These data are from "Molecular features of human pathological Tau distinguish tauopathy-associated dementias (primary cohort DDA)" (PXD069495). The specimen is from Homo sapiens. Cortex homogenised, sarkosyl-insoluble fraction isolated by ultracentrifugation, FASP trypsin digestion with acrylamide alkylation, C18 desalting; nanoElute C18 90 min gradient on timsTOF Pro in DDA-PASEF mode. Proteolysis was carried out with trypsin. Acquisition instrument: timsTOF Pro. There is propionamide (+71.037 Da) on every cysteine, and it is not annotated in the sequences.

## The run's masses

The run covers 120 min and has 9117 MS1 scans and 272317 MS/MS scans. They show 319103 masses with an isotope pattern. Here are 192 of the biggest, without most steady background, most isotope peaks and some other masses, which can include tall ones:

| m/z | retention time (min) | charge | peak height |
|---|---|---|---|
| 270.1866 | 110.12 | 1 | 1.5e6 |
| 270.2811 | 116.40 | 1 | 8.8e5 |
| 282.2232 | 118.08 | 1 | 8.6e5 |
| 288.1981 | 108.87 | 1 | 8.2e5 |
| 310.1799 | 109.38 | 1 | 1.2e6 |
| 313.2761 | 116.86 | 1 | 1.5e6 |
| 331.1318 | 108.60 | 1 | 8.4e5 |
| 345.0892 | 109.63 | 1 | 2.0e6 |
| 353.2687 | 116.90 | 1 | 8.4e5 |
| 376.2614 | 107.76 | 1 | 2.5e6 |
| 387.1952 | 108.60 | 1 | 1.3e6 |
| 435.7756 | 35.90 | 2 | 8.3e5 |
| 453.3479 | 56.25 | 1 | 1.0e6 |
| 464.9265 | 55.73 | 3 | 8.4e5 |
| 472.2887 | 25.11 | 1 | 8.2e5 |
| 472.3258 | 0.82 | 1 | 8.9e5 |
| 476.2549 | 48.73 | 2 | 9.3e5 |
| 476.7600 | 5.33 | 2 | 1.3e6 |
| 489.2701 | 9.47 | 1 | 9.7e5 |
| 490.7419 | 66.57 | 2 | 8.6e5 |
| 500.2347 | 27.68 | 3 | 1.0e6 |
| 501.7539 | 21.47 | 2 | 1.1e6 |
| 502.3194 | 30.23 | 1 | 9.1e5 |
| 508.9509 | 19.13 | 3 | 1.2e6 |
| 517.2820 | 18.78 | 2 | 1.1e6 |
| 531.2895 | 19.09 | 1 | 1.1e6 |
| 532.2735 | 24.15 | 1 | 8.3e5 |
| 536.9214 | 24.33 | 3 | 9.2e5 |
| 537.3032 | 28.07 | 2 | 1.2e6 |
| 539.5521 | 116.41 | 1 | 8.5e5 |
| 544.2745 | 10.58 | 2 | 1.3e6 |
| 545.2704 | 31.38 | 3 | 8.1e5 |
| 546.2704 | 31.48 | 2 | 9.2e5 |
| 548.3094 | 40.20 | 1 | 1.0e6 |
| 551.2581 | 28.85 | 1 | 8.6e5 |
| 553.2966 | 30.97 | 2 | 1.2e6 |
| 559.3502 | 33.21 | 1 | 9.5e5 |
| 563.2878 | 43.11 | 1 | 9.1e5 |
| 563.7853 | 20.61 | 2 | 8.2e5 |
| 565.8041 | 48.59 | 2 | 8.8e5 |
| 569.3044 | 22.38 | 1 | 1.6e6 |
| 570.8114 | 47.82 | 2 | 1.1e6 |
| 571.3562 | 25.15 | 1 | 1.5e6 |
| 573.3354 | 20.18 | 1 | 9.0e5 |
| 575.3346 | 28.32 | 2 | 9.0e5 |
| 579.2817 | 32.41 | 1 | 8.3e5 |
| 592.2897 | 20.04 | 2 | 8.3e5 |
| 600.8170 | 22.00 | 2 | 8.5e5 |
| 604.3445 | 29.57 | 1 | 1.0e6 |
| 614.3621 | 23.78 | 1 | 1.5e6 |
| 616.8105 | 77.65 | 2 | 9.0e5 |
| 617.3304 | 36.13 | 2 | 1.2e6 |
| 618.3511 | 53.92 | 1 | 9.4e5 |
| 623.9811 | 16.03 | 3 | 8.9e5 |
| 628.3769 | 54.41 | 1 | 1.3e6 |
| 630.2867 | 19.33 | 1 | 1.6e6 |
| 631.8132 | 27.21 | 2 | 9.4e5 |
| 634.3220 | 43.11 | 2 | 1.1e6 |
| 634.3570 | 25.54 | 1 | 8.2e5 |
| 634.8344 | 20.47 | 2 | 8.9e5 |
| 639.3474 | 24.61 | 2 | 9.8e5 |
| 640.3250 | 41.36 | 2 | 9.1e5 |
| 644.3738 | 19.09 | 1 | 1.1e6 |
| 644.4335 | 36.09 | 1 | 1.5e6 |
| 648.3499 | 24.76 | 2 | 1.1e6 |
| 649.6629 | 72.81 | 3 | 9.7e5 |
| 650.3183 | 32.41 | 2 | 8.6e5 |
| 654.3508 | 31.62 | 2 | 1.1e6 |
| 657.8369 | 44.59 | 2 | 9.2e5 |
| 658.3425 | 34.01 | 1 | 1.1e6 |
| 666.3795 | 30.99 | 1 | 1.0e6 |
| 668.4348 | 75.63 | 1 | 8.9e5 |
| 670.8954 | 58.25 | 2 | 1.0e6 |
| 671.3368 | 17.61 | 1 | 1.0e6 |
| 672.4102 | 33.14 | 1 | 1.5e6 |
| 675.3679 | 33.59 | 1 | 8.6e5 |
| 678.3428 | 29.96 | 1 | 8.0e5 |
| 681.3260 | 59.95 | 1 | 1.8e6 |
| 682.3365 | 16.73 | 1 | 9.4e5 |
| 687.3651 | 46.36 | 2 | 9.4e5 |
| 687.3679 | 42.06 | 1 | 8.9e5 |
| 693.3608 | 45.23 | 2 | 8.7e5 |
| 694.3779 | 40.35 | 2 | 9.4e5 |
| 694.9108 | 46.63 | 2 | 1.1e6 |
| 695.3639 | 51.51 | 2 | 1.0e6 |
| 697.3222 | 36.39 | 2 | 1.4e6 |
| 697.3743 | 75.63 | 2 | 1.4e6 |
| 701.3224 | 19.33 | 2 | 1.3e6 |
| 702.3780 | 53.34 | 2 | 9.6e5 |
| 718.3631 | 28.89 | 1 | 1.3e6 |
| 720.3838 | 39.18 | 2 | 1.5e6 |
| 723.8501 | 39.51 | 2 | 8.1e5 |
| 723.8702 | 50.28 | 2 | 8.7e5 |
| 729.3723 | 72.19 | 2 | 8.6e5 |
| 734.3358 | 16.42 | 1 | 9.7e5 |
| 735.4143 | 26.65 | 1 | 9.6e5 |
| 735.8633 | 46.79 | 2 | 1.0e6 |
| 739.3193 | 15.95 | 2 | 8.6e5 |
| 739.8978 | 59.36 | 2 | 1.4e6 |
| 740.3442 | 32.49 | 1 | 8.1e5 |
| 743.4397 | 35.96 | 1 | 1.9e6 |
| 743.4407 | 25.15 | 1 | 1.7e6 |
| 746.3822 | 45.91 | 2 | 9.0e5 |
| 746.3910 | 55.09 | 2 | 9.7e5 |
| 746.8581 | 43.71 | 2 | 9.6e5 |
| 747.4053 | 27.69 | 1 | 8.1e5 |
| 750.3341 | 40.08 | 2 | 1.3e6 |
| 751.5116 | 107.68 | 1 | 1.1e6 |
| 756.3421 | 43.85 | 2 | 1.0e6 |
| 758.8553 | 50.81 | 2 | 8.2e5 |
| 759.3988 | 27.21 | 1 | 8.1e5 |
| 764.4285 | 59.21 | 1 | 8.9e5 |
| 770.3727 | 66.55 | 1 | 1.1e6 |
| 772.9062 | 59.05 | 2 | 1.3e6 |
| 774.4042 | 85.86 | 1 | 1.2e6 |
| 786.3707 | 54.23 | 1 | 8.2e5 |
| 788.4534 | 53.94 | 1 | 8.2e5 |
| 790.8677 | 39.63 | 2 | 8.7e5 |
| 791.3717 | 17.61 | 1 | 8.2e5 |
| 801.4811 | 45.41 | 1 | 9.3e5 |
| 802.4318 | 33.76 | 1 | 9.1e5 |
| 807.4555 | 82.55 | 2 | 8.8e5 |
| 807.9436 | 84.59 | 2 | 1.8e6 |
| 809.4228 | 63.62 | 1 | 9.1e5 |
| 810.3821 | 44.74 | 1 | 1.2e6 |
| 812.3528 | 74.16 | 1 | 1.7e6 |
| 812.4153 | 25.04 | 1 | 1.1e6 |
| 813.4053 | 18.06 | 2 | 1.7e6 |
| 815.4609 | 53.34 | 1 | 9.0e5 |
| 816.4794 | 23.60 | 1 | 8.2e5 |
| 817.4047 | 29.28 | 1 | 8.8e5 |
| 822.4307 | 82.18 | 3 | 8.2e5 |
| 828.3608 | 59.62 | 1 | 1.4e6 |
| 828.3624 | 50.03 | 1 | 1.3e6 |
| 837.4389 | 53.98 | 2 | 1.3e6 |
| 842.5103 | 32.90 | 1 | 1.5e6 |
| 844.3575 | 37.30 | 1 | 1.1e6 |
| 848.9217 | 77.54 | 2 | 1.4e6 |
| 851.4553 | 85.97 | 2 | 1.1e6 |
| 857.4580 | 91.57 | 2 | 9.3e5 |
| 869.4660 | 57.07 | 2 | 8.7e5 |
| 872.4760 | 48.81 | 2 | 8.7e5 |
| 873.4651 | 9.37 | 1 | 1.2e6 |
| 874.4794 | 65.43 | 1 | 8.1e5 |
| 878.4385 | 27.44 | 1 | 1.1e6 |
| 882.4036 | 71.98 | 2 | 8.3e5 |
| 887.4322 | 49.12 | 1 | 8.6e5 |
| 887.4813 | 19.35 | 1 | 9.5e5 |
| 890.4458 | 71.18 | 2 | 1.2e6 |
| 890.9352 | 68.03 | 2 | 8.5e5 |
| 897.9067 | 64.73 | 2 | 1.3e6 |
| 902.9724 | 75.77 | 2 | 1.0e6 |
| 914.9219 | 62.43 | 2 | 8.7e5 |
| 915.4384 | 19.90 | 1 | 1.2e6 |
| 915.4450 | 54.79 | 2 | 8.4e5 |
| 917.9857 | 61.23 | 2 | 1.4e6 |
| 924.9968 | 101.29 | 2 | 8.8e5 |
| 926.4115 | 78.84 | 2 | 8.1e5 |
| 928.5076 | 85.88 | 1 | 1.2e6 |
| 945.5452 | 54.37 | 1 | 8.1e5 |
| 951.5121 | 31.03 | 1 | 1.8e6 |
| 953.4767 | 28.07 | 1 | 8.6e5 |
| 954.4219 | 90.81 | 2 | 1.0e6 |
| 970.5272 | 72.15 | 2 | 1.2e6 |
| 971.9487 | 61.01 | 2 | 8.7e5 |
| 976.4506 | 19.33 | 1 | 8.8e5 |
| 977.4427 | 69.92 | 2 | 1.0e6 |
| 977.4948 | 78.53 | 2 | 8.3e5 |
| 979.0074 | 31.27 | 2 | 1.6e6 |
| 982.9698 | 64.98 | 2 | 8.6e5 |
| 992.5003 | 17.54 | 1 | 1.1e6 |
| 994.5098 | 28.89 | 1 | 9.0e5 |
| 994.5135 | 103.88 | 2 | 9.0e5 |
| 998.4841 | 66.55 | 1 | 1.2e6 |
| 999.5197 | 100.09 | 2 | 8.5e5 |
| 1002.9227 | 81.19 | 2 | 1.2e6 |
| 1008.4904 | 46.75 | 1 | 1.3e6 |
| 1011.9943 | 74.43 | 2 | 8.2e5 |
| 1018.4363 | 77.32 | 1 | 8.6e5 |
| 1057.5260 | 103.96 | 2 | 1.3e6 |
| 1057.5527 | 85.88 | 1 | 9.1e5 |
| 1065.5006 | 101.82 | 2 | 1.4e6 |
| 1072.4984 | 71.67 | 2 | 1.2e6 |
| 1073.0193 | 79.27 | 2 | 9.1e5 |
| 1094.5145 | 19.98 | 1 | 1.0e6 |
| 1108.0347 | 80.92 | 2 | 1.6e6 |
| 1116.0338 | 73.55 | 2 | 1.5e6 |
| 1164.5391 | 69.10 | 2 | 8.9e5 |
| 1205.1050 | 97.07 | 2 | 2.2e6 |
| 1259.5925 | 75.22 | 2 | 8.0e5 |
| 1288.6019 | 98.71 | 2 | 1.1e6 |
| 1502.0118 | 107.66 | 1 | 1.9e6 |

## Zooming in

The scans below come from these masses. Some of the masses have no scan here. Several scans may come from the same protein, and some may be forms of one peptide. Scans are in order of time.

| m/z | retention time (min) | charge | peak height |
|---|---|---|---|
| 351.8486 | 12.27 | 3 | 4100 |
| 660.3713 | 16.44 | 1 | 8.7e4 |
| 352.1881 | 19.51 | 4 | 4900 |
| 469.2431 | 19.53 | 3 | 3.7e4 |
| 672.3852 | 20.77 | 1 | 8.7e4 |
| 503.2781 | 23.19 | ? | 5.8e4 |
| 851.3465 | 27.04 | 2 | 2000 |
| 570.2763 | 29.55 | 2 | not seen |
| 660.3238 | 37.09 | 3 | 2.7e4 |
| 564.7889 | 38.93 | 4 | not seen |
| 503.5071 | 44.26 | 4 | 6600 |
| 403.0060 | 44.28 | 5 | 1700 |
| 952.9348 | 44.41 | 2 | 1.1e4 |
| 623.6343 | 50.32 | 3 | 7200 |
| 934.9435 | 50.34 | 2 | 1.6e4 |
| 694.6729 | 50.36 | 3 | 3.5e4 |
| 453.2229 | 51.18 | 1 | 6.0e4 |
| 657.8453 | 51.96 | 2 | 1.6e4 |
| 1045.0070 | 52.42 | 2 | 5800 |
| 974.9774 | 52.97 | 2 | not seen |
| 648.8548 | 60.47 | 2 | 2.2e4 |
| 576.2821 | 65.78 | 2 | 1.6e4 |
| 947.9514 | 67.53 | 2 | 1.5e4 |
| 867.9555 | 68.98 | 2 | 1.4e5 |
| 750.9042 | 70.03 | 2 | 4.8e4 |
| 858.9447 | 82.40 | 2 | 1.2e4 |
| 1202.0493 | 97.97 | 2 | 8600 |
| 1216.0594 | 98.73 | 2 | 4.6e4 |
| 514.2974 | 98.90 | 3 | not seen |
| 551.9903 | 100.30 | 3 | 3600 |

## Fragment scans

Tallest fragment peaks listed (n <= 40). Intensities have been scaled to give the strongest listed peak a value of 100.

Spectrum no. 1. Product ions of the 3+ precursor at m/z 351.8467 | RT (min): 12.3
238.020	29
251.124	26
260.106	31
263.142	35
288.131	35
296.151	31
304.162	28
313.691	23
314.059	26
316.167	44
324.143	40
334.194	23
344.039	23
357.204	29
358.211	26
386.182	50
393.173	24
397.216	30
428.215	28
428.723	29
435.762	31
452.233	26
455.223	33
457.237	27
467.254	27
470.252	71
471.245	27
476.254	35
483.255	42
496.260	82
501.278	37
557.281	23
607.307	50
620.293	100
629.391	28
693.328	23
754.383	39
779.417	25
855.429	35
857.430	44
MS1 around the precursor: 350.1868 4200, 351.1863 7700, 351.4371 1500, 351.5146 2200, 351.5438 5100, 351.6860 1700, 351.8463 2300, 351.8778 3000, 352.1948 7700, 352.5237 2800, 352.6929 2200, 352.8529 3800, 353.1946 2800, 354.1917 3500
What it could be:
* TPTFHHWK (very high, 98%)
Protein: Sprouty-related, EVH1 domain-containing protein 1 (SPRED1, Q7Z699)
What each peak is:
y4++: 304.162
y2-NH3: 316.167
internal-TFH: 386.182
y6++: 428.215
y3: 470.252
y4: 607.307
internal-PTFHH: 620.293
y5: 754.383
y6: 855.429

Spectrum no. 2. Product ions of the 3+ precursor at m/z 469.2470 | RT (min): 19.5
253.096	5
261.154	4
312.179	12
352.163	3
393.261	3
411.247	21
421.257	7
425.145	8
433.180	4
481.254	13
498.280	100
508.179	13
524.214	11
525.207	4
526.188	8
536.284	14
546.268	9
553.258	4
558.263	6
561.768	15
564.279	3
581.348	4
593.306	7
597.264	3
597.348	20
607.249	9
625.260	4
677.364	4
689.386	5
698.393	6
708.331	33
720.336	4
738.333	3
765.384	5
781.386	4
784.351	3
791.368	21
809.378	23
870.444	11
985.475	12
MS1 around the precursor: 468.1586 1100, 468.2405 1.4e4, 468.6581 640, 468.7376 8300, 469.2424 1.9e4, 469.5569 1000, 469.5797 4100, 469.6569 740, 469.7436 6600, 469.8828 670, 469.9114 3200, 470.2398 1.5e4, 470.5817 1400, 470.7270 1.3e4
What it could be:
* ALVHDGDTVSVHR (very high, 99%)
Protein: Phosphatidylinositol 4-phosphate 5-kinase type-1 gamma (PIP5K1C, O60331) (or a close relative)
What each peak is:
y2: 312.179
internal-VHD: 352.163
a4: 393.261
y3: 411.247
b4: 421.257
internal-HDGD: 425.145
y4-NH3: 481.254
y4: 498.280
b5: 536.284
y10-NH3++: 553.258
y10++: 561.768
b6: 593.306
y5: 597.348
y6: 698.393
b7: 708.331
a8: 781.386
b8-H2O: 791.368
b8: 809.378
y8: 870.444
y9: 985.475

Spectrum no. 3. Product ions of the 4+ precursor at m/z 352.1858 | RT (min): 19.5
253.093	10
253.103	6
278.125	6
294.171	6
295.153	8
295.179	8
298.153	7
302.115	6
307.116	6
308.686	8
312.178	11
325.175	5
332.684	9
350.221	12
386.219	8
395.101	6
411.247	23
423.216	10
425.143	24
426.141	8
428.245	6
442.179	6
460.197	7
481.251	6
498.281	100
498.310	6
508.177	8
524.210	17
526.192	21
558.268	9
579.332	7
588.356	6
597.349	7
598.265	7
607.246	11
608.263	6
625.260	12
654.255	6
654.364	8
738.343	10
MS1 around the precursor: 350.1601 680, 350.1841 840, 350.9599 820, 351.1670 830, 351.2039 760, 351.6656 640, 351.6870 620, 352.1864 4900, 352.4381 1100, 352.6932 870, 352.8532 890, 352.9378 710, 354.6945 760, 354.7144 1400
The same neutral mass as scan 2, in a different charge state and at about the same time. Shared peaks include that scan's y2, y3, y4 and y5.
What it could be:
* ALVHDGDTVSVHR (high, 90%)
Protein: Phosphatidylinositol 4-phosphate 5-kinase type-1 gamma (PIP5K1C, O60331) (or a close relative)
What each peak is:
y2-NH3: 295.153
y2: 312.178
internal-LVH: 350.221
y3: 411.247
internal-HDGD: 425.143
y4-NH3: 481.251
y4: 498.281
y5-H2O: 579.332
y5: 597.349

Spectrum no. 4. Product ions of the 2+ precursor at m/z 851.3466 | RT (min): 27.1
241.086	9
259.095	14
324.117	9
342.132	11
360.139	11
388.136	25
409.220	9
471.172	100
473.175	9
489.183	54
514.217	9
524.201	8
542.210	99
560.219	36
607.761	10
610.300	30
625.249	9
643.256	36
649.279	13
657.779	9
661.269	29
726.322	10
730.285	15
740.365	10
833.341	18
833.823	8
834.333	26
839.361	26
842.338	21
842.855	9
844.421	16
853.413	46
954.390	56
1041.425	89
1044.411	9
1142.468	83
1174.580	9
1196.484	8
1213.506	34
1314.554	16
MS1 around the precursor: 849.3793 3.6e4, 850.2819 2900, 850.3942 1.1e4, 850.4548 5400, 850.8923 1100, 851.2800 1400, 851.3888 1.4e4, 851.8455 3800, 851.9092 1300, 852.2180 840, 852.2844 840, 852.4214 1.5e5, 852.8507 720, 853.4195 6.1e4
What it could be:
* [+42.0106]-SEETATSDNDNSYAR (very high, 99%)
Protein: Sprouty-related, EVH1 domain-containing protein 1 (SPRED1, Q7Z699)
What each peak is:
b2-H2O: 241.086
b2: 259.095
a3: 360.139
b3: 388.136
y3: 409.220
b4-H2O: 471.172
b4: 489.183
b5-H2O: 542.210
b5: 560.219
y5: 610.300
b6-H2O: 643.256
y12++: 657.779
b6: 661.269
b7-H2O: 730.285
y7: 839.361
parent-H2O++: 842.338
y8: 954.390
y9: 1041.425
y10: 1142.468
y11-NH3: 1196.484
y11: 1213.506
y12: 1314.554

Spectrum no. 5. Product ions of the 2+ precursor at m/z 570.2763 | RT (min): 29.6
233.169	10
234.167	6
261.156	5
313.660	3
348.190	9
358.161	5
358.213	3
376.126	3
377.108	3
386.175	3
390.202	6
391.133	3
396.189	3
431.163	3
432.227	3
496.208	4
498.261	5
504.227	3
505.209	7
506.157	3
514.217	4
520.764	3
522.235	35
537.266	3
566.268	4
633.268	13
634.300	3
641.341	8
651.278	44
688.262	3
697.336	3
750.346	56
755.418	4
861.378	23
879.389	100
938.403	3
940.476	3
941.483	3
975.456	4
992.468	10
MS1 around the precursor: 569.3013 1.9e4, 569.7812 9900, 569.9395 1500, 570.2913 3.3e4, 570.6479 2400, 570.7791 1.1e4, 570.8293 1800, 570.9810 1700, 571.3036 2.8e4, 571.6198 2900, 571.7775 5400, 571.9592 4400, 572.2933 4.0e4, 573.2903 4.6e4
What it could be:
* FIEVECSNK (very high, 99%)
Protein: Cytosolic non-specific dipeptidase (CNDP2, Q96KP4)
What each peak is:
a2: 233.169
b2: 261.156
y3: 348.190
internal-EVE: 358.161
internal-CSN: 376.126
b3: 390.202
y4-H2O: 504.227
y4-NH3: 505.209
y4: 522.235
y5-H2O: 633.268
y5: 651.278
y6: 750.346
b7-H2O: 861.378
b7: 879.389
y8-NH3: 975.456
y8: 992.468

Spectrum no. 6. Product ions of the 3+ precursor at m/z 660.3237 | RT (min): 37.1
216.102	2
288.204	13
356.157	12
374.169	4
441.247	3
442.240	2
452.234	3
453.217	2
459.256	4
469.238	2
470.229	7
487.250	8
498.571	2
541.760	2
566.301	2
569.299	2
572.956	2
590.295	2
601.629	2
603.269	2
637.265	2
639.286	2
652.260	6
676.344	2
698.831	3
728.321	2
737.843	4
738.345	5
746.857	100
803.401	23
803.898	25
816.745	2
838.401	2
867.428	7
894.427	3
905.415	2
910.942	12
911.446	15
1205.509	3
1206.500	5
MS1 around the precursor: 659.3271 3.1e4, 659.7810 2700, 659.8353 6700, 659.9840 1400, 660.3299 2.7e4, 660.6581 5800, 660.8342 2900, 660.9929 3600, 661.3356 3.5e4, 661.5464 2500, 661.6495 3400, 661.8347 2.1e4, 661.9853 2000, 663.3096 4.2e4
What it could be:
* SASQIPSEREEAQYDLR (very high, 99%)
Protein: Phosphatidylinositol 4-phosphate 5-kinase type-1 gamma (PIP5K1C, O60331)
What each peak is:
y2: 288.204
b4-H2O: 356.157
b4: 374.169
a5: 459.256
b5-H2O: 469.238
b5-NH3: 470.229
b5: 487.250
y4: 566.301
y9++: 590.295
y5-H2O: 676.344
b13-NH3++: 698.831
internal-PSEREE: 728.321
y12-H2O++: 737.843
y12-NH3++: 738.345
y12++: 746.857
y13++: 803.401
y13++ M+1: 803.898
y14++: 867.428
y7: 894.427
y15++: 910.942
y15++ M+1: 911.446

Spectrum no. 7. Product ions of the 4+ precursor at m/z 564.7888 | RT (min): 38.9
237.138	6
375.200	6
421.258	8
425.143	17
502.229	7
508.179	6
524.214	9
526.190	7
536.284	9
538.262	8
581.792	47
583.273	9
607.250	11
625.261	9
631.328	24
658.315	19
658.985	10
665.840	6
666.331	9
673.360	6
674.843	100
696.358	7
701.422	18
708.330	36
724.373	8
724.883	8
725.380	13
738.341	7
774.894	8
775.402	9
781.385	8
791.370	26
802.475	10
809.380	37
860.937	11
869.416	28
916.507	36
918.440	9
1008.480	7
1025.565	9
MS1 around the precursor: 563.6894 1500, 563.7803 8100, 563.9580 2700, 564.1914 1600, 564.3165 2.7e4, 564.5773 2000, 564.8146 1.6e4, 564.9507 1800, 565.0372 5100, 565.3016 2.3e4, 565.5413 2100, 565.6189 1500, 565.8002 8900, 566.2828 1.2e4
Relative to scan 2, the neutral mass is about 850.41 Da heavier. Recurring here: scan 2's b4, b5, b7 and b8.
What it could be:
* ALVHDGDTVSVHRPSFYAER (very high, 99%)
Protein: Phosphatidylinositol 4-phosphate 5-kinase type-1 gamma (PIP5K1C, O60331)
What each peak is:
y3: 375.200
b4: 421.258
internal-HDGD: 425.143
b5: 536.284
y4: 538.262
y9++: 581.792
y10++: 631.328
y17+++: 658.315
y11-H2O++: 665.840
y11-NH3++: 666.331
y11++: 674.843
b7: 708.330
y12++: 724.373
y13++: 774.894
y13++ M+1: 775.402
a8: 781.385
b8-H2O: 791.370
b8: 809.380
y7: 869.416
y16++: 918.440

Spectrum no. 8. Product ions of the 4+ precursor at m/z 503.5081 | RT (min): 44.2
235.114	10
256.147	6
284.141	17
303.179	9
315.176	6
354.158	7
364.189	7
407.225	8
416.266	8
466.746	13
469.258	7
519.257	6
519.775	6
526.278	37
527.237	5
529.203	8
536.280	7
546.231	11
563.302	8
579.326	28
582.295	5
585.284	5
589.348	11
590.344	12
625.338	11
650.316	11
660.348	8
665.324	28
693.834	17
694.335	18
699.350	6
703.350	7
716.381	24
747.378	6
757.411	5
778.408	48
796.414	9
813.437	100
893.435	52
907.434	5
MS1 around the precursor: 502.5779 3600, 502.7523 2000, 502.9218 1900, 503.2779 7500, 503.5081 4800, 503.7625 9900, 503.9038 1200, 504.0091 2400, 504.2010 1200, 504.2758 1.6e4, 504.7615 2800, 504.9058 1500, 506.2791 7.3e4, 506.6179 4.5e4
What it could be:
* GGKPWVSDFSHPHYLAGR (high, 90%)
Protein: Cytosolic non-specific dipeptidase (CNDP2, Q96KP4)
What each peak is:
internal-PW-CO: 256.147
internal-PW: 284.141
y3: 303.179
y7++: 407.225
y4: 416.266
internal-GKPW: 469.258
b5: 526.278
y5: 579.326
b6: 625.338
y11++: 650.316
y12++: 693.834
y12++ M+1: 694.335
y6-NH3: 699.350
y6: 716.381
y7-NH3: 796.414
y7: 813.437

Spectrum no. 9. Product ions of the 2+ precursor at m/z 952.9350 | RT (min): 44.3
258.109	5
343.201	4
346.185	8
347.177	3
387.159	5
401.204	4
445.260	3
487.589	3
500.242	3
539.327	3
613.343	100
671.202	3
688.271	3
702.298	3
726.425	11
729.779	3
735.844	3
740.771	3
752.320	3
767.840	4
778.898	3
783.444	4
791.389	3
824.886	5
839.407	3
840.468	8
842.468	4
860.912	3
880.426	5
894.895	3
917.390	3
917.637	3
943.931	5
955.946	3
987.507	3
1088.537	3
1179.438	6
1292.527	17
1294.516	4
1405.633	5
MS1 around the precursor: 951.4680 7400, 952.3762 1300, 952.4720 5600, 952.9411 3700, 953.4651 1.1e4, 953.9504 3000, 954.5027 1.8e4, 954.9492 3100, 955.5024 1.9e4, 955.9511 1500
What it could be:
* GEAIESDDTM[+15.9949]GGIPAVNGR (very high, 99%)
Protein: Phosphatidylinositol 4-phosphate 5-kinase type-1 gamma (PIP5K1C, O60331)
What each peak is:
b3: 258.109
y3: 346.185
internal-AIES: 401.204
y4: 445.260
b5: 500.242
y6: 613.343
b7: 702.298
y7: 726.425
y15-CH4SO++: 735.844
y15++: 767.840
y8: 783.444
y9: 840.468
parent-H2O++: 943.931
y10: 987.507
y11: 1088.537
b12: 1179.438
b13: 1292.527
y14: 1405.633

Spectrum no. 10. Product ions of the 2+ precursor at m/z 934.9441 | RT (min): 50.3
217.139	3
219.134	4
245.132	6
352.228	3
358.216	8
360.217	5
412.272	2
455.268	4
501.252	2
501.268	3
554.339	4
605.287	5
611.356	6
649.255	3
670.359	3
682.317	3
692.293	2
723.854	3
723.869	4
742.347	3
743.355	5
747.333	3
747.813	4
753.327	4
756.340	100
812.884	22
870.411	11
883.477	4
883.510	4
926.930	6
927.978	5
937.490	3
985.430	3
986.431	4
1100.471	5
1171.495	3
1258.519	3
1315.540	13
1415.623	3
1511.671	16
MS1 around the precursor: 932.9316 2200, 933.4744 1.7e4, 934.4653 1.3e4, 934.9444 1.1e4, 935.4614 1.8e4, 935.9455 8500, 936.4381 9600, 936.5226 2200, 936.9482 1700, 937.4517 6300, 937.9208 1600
What it could be:
* MLLPVGSADDGAHSQNEK (very high, 99%)
Protein: Cytosolic non-specific dipeptidase (CNDP2, Q96KP4)
What each peak is:
a2: 217.139
b2: 245.132
b3: 358.216
b4: 455.268
b5: 554.339
y5: 605.287
b6: 611.356
y6: 742.347
y15-H2O++: 747.333
y15-NH3++: 747.813
y15++: 756.340
y16++: 812.884
y8: 870.411
y9: 985.430
y10: 1100.471
y11: 1171.495
y12: 1258.519
y13: 1315.540
y15: 1511.671

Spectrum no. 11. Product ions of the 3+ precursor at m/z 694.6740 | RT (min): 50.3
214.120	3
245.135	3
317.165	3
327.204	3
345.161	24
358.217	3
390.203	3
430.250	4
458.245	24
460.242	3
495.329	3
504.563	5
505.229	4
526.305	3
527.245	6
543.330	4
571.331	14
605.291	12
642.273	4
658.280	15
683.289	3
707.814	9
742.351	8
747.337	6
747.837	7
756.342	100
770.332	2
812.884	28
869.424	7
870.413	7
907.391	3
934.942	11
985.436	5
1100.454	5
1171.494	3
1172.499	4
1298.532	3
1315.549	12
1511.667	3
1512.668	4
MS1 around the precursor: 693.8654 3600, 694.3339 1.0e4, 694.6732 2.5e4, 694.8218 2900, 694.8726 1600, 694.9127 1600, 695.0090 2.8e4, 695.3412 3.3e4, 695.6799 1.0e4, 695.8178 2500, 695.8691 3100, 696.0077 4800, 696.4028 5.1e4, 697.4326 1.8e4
Relative to scan 10, this peptide measures about 213.13 Da heavier. The two peak together, so the shorter may have broken off the longer in the ion source. The peaks in common include that scan's y8, y9, y10, y11, y13, y15, y15++ and y16++. Shifted by that mass: scan 10's b3 to 571.331 (b5 here).
What it could be:
* NVMLLPVGSADDGAHSQNEK (very high, 99%)
Protein: Cytosolic non-specific dipeptidase (CNDP2, Q96KP4)
What each peak is:
b2: 214.120
internal-ML: 245.135
a3: 317.165
b3: 345.161
internal-MLL: 358.217
y3: 390.203
a4: 430.250
b4: 458.245
internal-PVGSAD: 527.245
b5: 571.331
y5: 605.291
y13++: 658.280
y14++: 707.814
y6: 742.351
y15-H2O++: 747.337
y15-NH3++: 747.837
y15++: 756.342
y16++: 812.884
y17++: 869.424
y8: 870.413
y18++: 934.942
y9: 985.436
y10: 1100.454
y11: 1171.494
y11 M+1: 1172.499
y13-NH3: 1298.532
y13: 1315.549
y15: 1511.667
y15 M+1: 1512.668

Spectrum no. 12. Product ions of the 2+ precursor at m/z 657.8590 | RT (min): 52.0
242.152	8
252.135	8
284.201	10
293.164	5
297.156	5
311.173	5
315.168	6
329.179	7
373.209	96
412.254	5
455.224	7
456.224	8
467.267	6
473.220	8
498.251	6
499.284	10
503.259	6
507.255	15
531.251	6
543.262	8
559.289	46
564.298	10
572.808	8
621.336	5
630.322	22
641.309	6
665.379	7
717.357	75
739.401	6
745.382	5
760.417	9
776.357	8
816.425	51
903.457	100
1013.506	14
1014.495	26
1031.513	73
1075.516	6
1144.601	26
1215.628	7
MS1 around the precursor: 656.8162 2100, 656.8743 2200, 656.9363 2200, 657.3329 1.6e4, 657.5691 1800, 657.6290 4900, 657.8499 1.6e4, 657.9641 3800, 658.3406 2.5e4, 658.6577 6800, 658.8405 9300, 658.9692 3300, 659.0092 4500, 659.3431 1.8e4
What it could be:
* VAIQSVSAWPEK (very high, 99%)
Protein: Cytosolic non-specific dipeptidase (CNDP2, Q96KP4)
What each peak is:
b3: 284.201
internal-QSV-H2O: 297.156
internal-QSV: 315.168
y3: 373.209
b4: 412.254
b5: 499.284
y9-H2O++: 507.255
y4: 559.289
y10-NH3++: 564.298
y10++: 572.808
y5: 630.322
y6: 717.357
b8-NH3: 739.401
y7: 816.425
y8: 903.457
y9-H2O: 1013.506
y9-NH3: 1014.495
y9: 1031.513
y10: 1144.601
y11: 1215.628

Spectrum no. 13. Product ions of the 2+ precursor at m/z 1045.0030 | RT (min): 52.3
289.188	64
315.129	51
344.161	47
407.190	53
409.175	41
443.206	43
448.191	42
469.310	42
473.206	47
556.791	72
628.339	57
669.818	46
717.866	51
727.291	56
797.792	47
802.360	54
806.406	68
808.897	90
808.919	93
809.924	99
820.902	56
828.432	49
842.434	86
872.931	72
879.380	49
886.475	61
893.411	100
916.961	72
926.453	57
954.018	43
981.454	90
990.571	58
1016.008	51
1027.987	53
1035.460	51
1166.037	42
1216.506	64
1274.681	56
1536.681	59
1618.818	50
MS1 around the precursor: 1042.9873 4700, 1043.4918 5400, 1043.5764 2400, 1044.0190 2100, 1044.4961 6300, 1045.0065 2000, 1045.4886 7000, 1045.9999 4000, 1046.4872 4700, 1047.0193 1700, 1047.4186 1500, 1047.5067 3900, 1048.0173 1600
What it could be:
* EQSQPCADNAVLSSGLTAAR (low, 60%)
* none of these (low, 40%)
Protein: Casein kinase II subunit alpha' (CSNK2A2, P19784), if the peptide is right
What each peak is:
b4: 473.206
y16++: 808.897
y17++: 872.931
y13: 1274.681

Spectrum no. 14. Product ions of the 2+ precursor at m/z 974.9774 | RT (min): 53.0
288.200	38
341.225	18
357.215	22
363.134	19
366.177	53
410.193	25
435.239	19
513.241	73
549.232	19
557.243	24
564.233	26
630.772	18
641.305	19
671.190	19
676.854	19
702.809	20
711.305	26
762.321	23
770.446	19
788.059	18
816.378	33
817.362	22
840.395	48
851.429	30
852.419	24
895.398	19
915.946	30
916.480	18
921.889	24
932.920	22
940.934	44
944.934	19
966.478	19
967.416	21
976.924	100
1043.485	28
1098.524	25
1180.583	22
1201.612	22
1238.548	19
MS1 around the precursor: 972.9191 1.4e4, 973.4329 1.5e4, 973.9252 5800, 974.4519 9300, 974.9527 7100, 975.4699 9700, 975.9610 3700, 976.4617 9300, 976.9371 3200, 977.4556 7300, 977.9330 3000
What it could be:
* DHLFQQETVVTSEPYR (high, 90%)
Protein: Sprouty-related, EVH1 domain-containing protein 1 (SPRED1, Q7Z699)
What each peak is:
b3: 366.177
y3: 435.239
b4: 513.241
b5: 641.305
y7: 851.429
b9: 1098.524
y10: 1180.583

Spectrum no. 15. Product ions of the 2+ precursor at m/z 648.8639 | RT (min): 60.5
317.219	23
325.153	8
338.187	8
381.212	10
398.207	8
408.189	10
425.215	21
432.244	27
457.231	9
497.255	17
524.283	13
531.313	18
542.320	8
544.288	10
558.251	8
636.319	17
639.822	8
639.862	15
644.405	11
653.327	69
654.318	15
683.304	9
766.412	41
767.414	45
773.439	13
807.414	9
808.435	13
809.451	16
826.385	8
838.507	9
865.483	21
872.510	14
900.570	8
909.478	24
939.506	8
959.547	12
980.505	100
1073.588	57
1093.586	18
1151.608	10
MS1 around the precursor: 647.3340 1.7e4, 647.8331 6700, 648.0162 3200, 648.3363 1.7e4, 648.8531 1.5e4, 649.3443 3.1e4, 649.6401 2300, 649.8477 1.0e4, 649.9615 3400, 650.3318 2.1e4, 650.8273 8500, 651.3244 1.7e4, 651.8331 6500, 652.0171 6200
What it could be: no confident match

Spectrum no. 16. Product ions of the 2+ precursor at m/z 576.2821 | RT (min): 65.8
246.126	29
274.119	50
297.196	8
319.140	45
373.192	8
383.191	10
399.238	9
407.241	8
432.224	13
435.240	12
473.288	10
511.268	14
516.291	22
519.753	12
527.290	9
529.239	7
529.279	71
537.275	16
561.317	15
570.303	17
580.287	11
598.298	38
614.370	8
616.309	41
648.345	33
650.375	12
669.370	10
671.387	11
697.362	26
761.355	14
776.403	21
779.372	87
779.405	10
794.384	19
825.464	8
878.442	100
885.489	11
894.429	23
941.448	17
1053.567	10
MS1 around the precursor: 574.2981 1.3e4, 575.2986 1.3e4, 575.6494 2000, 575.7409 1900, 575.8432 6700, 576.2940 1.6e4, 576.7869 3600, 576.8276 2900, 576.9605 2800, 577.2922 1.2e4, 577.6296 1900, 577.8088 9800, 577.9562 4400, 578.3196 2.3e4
What it could be:
* SWVYSPLHY (very high, 99%)
Protein: Phosphatidylinositol 4-phosphate 5-kinase type-1 gamma (PIP5K1C, O60331)
What each peak is:
a2: 246.126
b2: 274.119
y2: 319.140
b3: 373.192
y3: 432.224
y4-H2O: 511.268
y4: 529.279
y5-H2O: 598.298
y5: 616.309
y6-H2O: 761.355
y6: 779.372
y7: 878.442

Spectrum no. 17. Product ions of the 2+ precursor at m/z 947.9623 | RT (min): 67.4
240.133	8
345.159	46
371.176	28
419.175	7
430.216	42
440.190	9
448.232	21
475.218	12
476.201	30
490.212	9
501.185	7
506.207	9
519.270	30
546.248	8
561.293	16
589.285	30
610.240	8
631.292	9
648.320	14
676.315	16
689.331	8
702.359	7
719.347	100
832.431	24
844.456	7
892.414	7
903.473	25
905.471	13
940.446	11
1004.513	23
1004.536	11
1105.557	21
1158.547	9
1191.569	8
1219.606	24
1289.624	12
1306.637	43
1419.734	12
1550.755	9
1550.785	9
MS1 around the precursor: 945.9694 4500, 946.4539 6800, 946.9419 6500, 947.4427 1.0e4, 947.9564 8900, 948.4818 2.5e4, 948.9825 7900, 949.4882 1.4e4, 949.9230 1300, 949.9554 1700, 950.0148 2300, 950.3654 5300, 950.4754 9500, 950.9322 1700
What it could be:
* HTGHKSACVPNMTERR (low, 60%)
* none of these (low, 40%)
Protein: Isoform 3 of Retrotransposon-derived protein PEG10 (PEG10, Q86TG7-3) (or a close relative), if the peptide is right
What each peak is:
b5: 561.293
b6-NH3: 631.292
b6: 648.320
b7: 719.347
y9-H2O: 1158.547

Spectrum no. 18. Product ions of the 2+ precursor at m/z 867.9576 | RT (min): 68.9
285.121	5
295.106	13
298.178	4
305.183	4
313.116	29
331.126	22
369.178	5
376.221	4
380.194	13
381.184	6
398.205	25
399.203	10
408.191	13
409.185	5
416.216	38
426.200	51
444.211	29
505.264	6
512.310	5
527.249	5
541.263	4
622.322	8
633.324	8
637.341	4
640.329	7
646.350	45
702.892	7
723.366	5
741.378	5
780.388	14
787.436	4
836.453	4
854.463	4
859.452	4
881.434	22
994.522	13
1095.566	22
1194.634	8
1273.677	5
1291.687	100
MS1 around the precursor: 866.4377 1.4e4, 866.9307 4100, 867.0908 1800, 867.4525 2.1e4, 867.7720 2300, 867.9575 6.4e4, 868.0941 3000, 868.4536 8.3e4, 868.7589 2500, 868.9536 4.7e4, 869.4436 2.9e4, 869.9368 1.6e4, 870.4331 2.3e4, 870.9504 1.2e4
What it could be:
* EGGSIPVTLTFQEATGK (very high, 99%)
Protein: Cytosolic non-specific dipeptidase (CNDP2, Q96KP4)
What each peak is:
internal-SIP: 298.178
y3: 305.183
b4-H2O: 313.116
b4: 331.126
y4: 376.221
a5: 416.216
b5-H2O: 426.200
b5: 444.211
y5: 505.264
internal-PVTLT: 512.310
b6: 541.263
b7-H2O: 622.322
y6: 633.324
y12-H2O++: 637.341
b7: 640.329
y12++: 646.350
y13++: 702.892
b8-H2O: 723.366
b8: 741.378
y7: 780.388
b9-H2O: 836.453
b9: 854.463
parent-NH3++: 859.452
y8: 881.434
y9: 994.522
y10: 1095.566
y11: 1194.634
y12-H2O: 1273.677
y12: 1291.687

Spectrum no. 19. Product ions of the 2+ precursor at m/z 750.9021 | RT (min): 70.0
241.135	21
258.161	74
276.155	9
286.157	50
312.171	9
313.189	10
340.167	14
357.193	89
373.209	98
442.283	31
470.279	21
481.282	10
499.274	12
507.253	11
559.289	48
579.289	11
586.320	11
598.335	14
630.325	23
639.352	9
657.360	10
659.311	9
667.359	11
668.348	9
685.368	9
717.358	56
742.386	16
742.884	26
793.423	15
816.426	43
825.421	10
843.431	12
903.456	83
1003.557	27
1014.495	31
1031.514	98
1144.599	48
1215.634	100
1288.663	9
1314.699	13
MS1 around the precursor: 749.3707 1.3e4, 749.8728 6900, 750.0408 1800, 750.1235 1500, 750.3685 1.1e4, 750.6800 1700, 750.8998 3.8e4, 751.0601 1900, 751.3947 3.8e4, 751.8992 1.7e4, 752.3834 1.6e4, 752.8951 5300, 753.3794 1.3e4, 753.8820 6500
Against scan 12, this peptide measures about 186.09 Da heavier. Recurring here: scan 12's y4, y5, y6, y7, y8, y9, y10 and y11. Shifted by that mass: scan 12's b3 to 470.279 (b4 here), b4 to 598.335 (b5 here), b5 to 685.368 (b6 here).
What it could be:
* WVAIQSVSAWPEK (very high, 99%)
Protein: Cytosolic non-specific dipeptidase (CNDP2, Q96KP4)
What each peak is:
a2: 258.161
y2: 276.155
b2: 286.157
internal-AIQ: 313.189
b3: 357.193
y3: 373.209
a4: 442.283
b4: 470.279
y9-H2O++: 507.253
y4: 559.289
b5: 598.335
y5: 630.325
b6-H2O: 667.359
b6-NH3: 668.348
b6: 685.368
y6: 717.358
parent-NH3++: 742.386
parent-NH3++ M+1: 742.884
y7: 816.426
y8: 903.456
y9-NH3: 1014.495
y9: 1031.514
y10: 1144.599
y11: 1215.634
y12: 1314.699

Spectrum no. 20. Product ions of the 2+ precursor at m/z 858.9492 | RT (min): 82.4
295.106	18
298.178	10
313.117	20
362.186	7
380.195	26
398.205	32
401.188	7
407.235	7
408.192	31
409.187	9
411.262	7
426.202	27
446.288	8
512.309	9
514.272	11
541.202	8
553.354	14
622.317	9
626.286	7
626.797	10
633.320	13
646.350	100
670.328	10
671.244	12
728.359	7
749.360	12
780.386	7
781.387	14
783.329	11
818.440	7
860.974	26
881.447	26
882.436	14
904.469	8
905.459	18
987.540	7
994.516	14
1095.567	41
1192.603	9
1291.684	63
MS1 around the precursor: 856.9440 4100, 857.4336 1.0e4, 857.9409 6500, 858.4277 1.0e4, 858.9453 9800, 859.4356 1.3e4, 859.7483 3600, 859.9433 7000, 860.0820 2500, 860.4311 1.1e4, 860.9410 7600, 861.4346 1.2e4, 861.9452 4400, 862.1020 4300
What it could be:
* [-18.0106]-EGGSIPVTLTFQEATGK (low, 40%)
* none of these (low, 60%)
Protein: Cytosolic non-specific dipeptidase (CNDP2, Q96KP4), if the peptide is right
What each peak is:
b4-H2O: 295.106
internal-SIP: 298.178
b4: 313.117
a5: 398.205
b5-H2O: 408.192
internal-IPVT: 411.262
b5: 426.202
internal-PVTLT: 512.309
b7: 622.317
y6: 633.320
y12++: 646.350
y7: 780.386
b9-H2O: 818.440
y8: 881.447
y9: 994.516
y10: 1095.567
y12: 1291.684

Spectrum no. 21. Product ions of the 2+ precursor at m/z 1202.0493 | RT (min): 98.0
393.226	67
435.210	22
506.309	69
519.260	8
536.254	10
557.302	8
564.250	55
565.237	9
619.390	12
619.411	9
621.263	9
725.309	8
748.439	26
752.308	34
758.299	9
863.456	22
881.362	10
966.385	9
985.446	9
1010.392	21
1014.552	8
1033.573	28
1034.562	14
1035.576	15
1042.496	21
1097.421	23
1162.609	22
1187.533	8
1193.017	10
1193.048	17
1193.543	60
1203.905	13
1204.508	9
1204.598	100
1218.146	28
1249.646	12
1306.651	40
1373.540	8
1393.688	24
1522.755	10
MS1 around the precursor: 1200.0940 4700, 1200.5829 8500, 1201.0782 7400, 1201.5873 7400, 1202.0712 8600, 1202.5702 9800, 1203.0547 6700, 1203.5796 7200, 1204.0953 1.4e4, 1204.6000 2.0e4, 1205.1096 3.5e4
What it could be:
* FCLEGMEESGSEGLDELIFAR (very high, 99%)
Protein: Cytosolic non-specific dipeptidase (CNDP2, Q96KP4)
What each peak is:
y3: 393.226
b3: 435.210
y4: 506.309
a4: 536.254
b4: 564.250
y5: 619.390
b5: 621.263
y6: 748.439
b6: 752.308
y7: 863.456
b7: 881.362
b8: 1010.392
y9: 1033.573
b9: 1097.421
y10: 1162.609
parent-H2O++: 1193.048
parent-NH3++: 1193.543
y11: 1249.646
y12: 1306.651
y13: 1393.688
y14: 1522.755

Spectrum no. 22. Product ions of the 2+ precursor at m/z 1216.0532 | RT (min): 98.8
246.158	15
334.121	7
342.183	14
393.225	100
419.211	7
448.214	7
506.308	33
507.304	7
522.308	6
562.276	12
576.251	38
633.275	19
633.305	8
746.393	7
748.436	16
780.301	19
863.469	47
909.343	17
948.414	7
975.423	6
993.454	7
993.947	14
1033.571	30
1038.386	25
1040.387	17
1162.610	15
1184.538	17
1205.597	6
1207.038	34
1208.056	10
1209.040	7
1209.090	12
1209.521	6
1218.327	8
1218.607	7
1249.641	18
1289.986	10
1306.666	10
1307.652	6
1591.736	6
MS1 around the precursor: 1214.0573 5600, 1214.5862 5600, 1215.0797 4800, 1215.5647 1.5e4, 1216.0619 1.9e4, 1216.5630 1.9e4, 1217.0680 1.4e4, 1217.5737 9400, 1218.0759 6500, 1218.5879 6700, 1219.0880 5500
Against scan 21, this peptide measures about 28.01 Da heavier. The peaks in common include scan 21's y3, y4, y6, y7, y9, y10, y11 and y12. Shifted by that mass: that scan's b6 to 780.301, b8 to 1038.386.
What it could be:
* [+27.9949]-FCLEGMEESGSEGLDELIFAR (high, 85%)
* none of these (very low, 15%)
Protein: Cytosolic non-specific dipeptidase (CNDP2, Q96KP4)
What each peak is:
y2: 246.158
y3: 393.225
y4: 506.308
y6: 748.436
b6: 780.301
y7: 863.469
b7: 909.343
y9: 1033.571
b8: 1038.386
y10: 1162.610
parent-H2O++: 1207.038
y11: 1249.641
y12: 1306.666

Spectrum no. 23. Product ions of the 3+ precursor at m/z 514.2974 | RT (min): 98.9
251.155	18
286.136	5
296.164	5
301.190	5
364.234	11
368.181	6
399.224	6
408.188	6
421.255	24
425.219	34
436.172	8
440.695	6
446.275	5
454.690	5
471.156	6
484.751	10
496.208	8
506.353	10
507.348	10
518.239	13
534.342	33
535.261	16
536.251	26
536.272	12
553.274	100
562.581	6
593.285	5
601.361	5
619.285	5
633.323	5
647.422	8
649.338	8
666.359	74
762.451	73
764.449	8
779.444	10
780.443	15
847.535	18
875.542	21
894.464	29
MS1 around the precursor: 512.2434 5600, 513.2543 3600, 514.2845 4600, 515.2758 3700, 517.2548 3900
What it could be:
* LHIGIIDILQSYR (very high, 99%)
Protein: Phosphatidylinositol 4-phosphate 5-kinase type-1 gamma (PIP5K1C, O60331)
What each peak is:
b3: 364.234
internal-GIID: 399.224
y3-NH3: 408.188
b4: 421.255
y3: 425.219
b5: 534.342
y4-H2O: 535.261
y4-NH3: 536.251
y4: 553.274
b6: 647.422
y5-NH3: 649.338
y5: 666.359
b7: 762.451
y6: 779.444
b8: 875.542
y7: 894.464

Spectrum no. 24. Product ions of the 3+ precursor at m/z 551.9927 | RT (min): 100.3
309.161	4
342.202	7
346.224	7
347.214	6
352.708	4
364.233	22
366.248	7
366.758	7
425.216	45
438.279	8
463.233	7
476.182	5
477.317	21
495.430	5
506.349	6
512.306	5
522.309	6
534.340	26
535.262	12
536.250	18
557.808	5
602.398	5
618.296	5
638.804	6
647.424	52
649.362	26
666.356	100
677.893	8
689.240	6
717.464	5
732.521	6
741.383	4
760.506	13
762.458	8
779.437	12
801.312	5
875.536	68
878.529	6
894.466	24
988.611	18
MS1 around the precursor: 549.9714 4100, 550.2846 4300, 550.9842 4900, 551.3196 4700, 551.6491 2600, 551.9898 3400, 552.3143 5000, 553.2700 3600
Compared with scan 23, this peptide measures about 113.09 Da heavier. The peaks in common include scan 23's y3, y5, y6 and y7. Moved by the same mass: that scan's b3 to 477.317 (b4 here), b4 to 534.340 (b5 here), b5 to 647.424 (b6 here), b6 to 760.506 (b7 here), b7 to 875.536 (b8 here).
What it could be:
* LLHIGIIDILQSYR (very high, 99%)
Protein: Phosphatidylinositol 4-phosphate 5-kinase type-1 gamma (PIP5K1C, O60331)
What each peak is:
internal-IID: 342.202
b3-H2O: 346.224
b3: 364.233
y3: 425.216
b4: 477.317
b5: 534.340
y4-H2O: 535.262
y4-NH3: 536.250
b6: 647.424
y5: 666.356
b7: 760.506
y6: 779.437
b8: 875.536
y7: 894.466
b9: 988.611

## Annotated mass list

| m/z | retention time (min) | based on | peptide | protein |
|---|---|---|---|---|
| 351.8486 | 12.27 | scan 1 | TPTFHHWK | SPRED1 |
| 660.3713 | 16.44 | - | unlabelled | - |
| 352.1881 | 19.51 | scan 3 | ALVHDGDTVSVHR | PIP5K1C (or a close relative) |
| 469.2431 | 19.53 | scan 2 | ALVHDGDTVSVHR | PIP5K1C (or a close relative) |
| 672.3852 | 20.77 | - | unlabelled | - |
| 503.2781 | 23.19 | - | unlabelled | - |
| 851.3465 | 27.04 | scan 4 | [+42.0106]-SEETATSDNDNSYAR | SPRED1 |
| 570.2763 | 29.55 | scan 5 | FIEVECSNK | CNDP2 |
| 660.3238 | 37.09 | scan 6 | SASQIPSEREEAQYDLR | PIP5K1C |
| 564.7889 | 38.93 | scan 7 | ALVHDGDTVSVHRPSFYAER | PIP5K1C |
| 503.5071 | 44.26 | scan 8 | GGKPWVSDFSHPHYLAGR | CNDP2 |
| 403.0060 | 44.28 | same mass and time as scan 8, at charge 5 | GGKPWVSDFSHPHYLAGR | CNDP2 |
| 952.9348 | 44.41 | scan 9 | GEAIESDDTM[+15.9949]GGIPAVNGR | PIP5K1C |
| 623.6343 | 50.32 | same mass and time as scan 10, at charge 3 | MLLPVGSADDGAHSQNEK | CNDP2 |
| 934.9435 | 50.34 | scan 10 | MLLPVGSADDGAHSQNEK | CNDP2 |
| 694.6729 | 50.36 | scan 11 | NVMLLPVGSADDGAHSQNEK | CNDP2 |
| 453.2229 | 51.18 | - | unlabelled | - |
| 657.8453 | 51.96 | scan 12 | VAIQSVSAWPEK | CNDP2 |
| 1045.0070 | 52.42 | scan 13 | EQSQPCADNAVLSSGLTAAR (uncertain) | CSNK2A2, if the peptide is right |
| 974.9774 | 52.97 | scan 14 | DHLFQQETVVTSEPYR | SPRED1 |
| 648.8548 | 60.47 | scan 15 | unlabelled | - |
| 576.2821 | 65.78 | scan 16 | SWVYSPLHY | PIP5K1C |
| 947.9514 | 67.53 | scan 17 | HTGHKSACVPNMTERR (uncertain) | PEG10 (or a close relative), if the peptide is right |
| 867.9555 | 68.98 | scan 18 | EGGSIPVTLTFQEATGK | CNDP2 |
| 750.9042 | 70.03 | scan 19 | WVAIQSVSAWPEK | CNDP2 |
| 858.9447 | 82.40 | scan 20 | [-18.0106]-EGGSIPVTLTFQEATGK (only a guess) | CNDP2, if the peptide is right |
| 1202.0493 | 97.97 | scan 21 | FCLEGMEESGSEGLDELIFAR | CNDP2 |
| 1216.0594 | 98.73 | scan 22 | [+27.9949]-FCLEGMEESGSEGLDELIFAR | CNDP2 |
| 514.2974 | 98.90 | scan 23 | LHIGIIDILQSYR | PIP5K1C |
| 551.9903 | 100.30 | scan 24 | LLHIGIIDILQSYR | PIP5K1C |

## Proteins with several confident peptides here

- Scans 1, 4 and 14: 3 peptides of Sprouty-related, EVH1 domain-containing protein 1 (SPRED1, Q7Z699). These scans cover residues 2-16, 86-93 and 154-169 of its 444 residues.
- Scans 2, 3, 6, 7, 9, 16, 23 and 24: 7 peptides of Phosphatidylinositol 4-phosphate 5-kinase type-1 gamma (PIP5K1C, O60331). These scans cover residues 368-386, 391-404, 415-434, 476-492 and 646-654 of its 668 residues. 1 of the peptides could also come from a close relative.
- Scans 5, 8, 10, 11, 12, 18, 19, 21 and 22: 8 peptides of Cytosolic non-specific dipeptidase (CNDP2, Q96KP4). These scans cover residues 25-37, 160-180, 217-225, 381-398 and 414-450 of its 475 residues. Scan 20 may belong here too.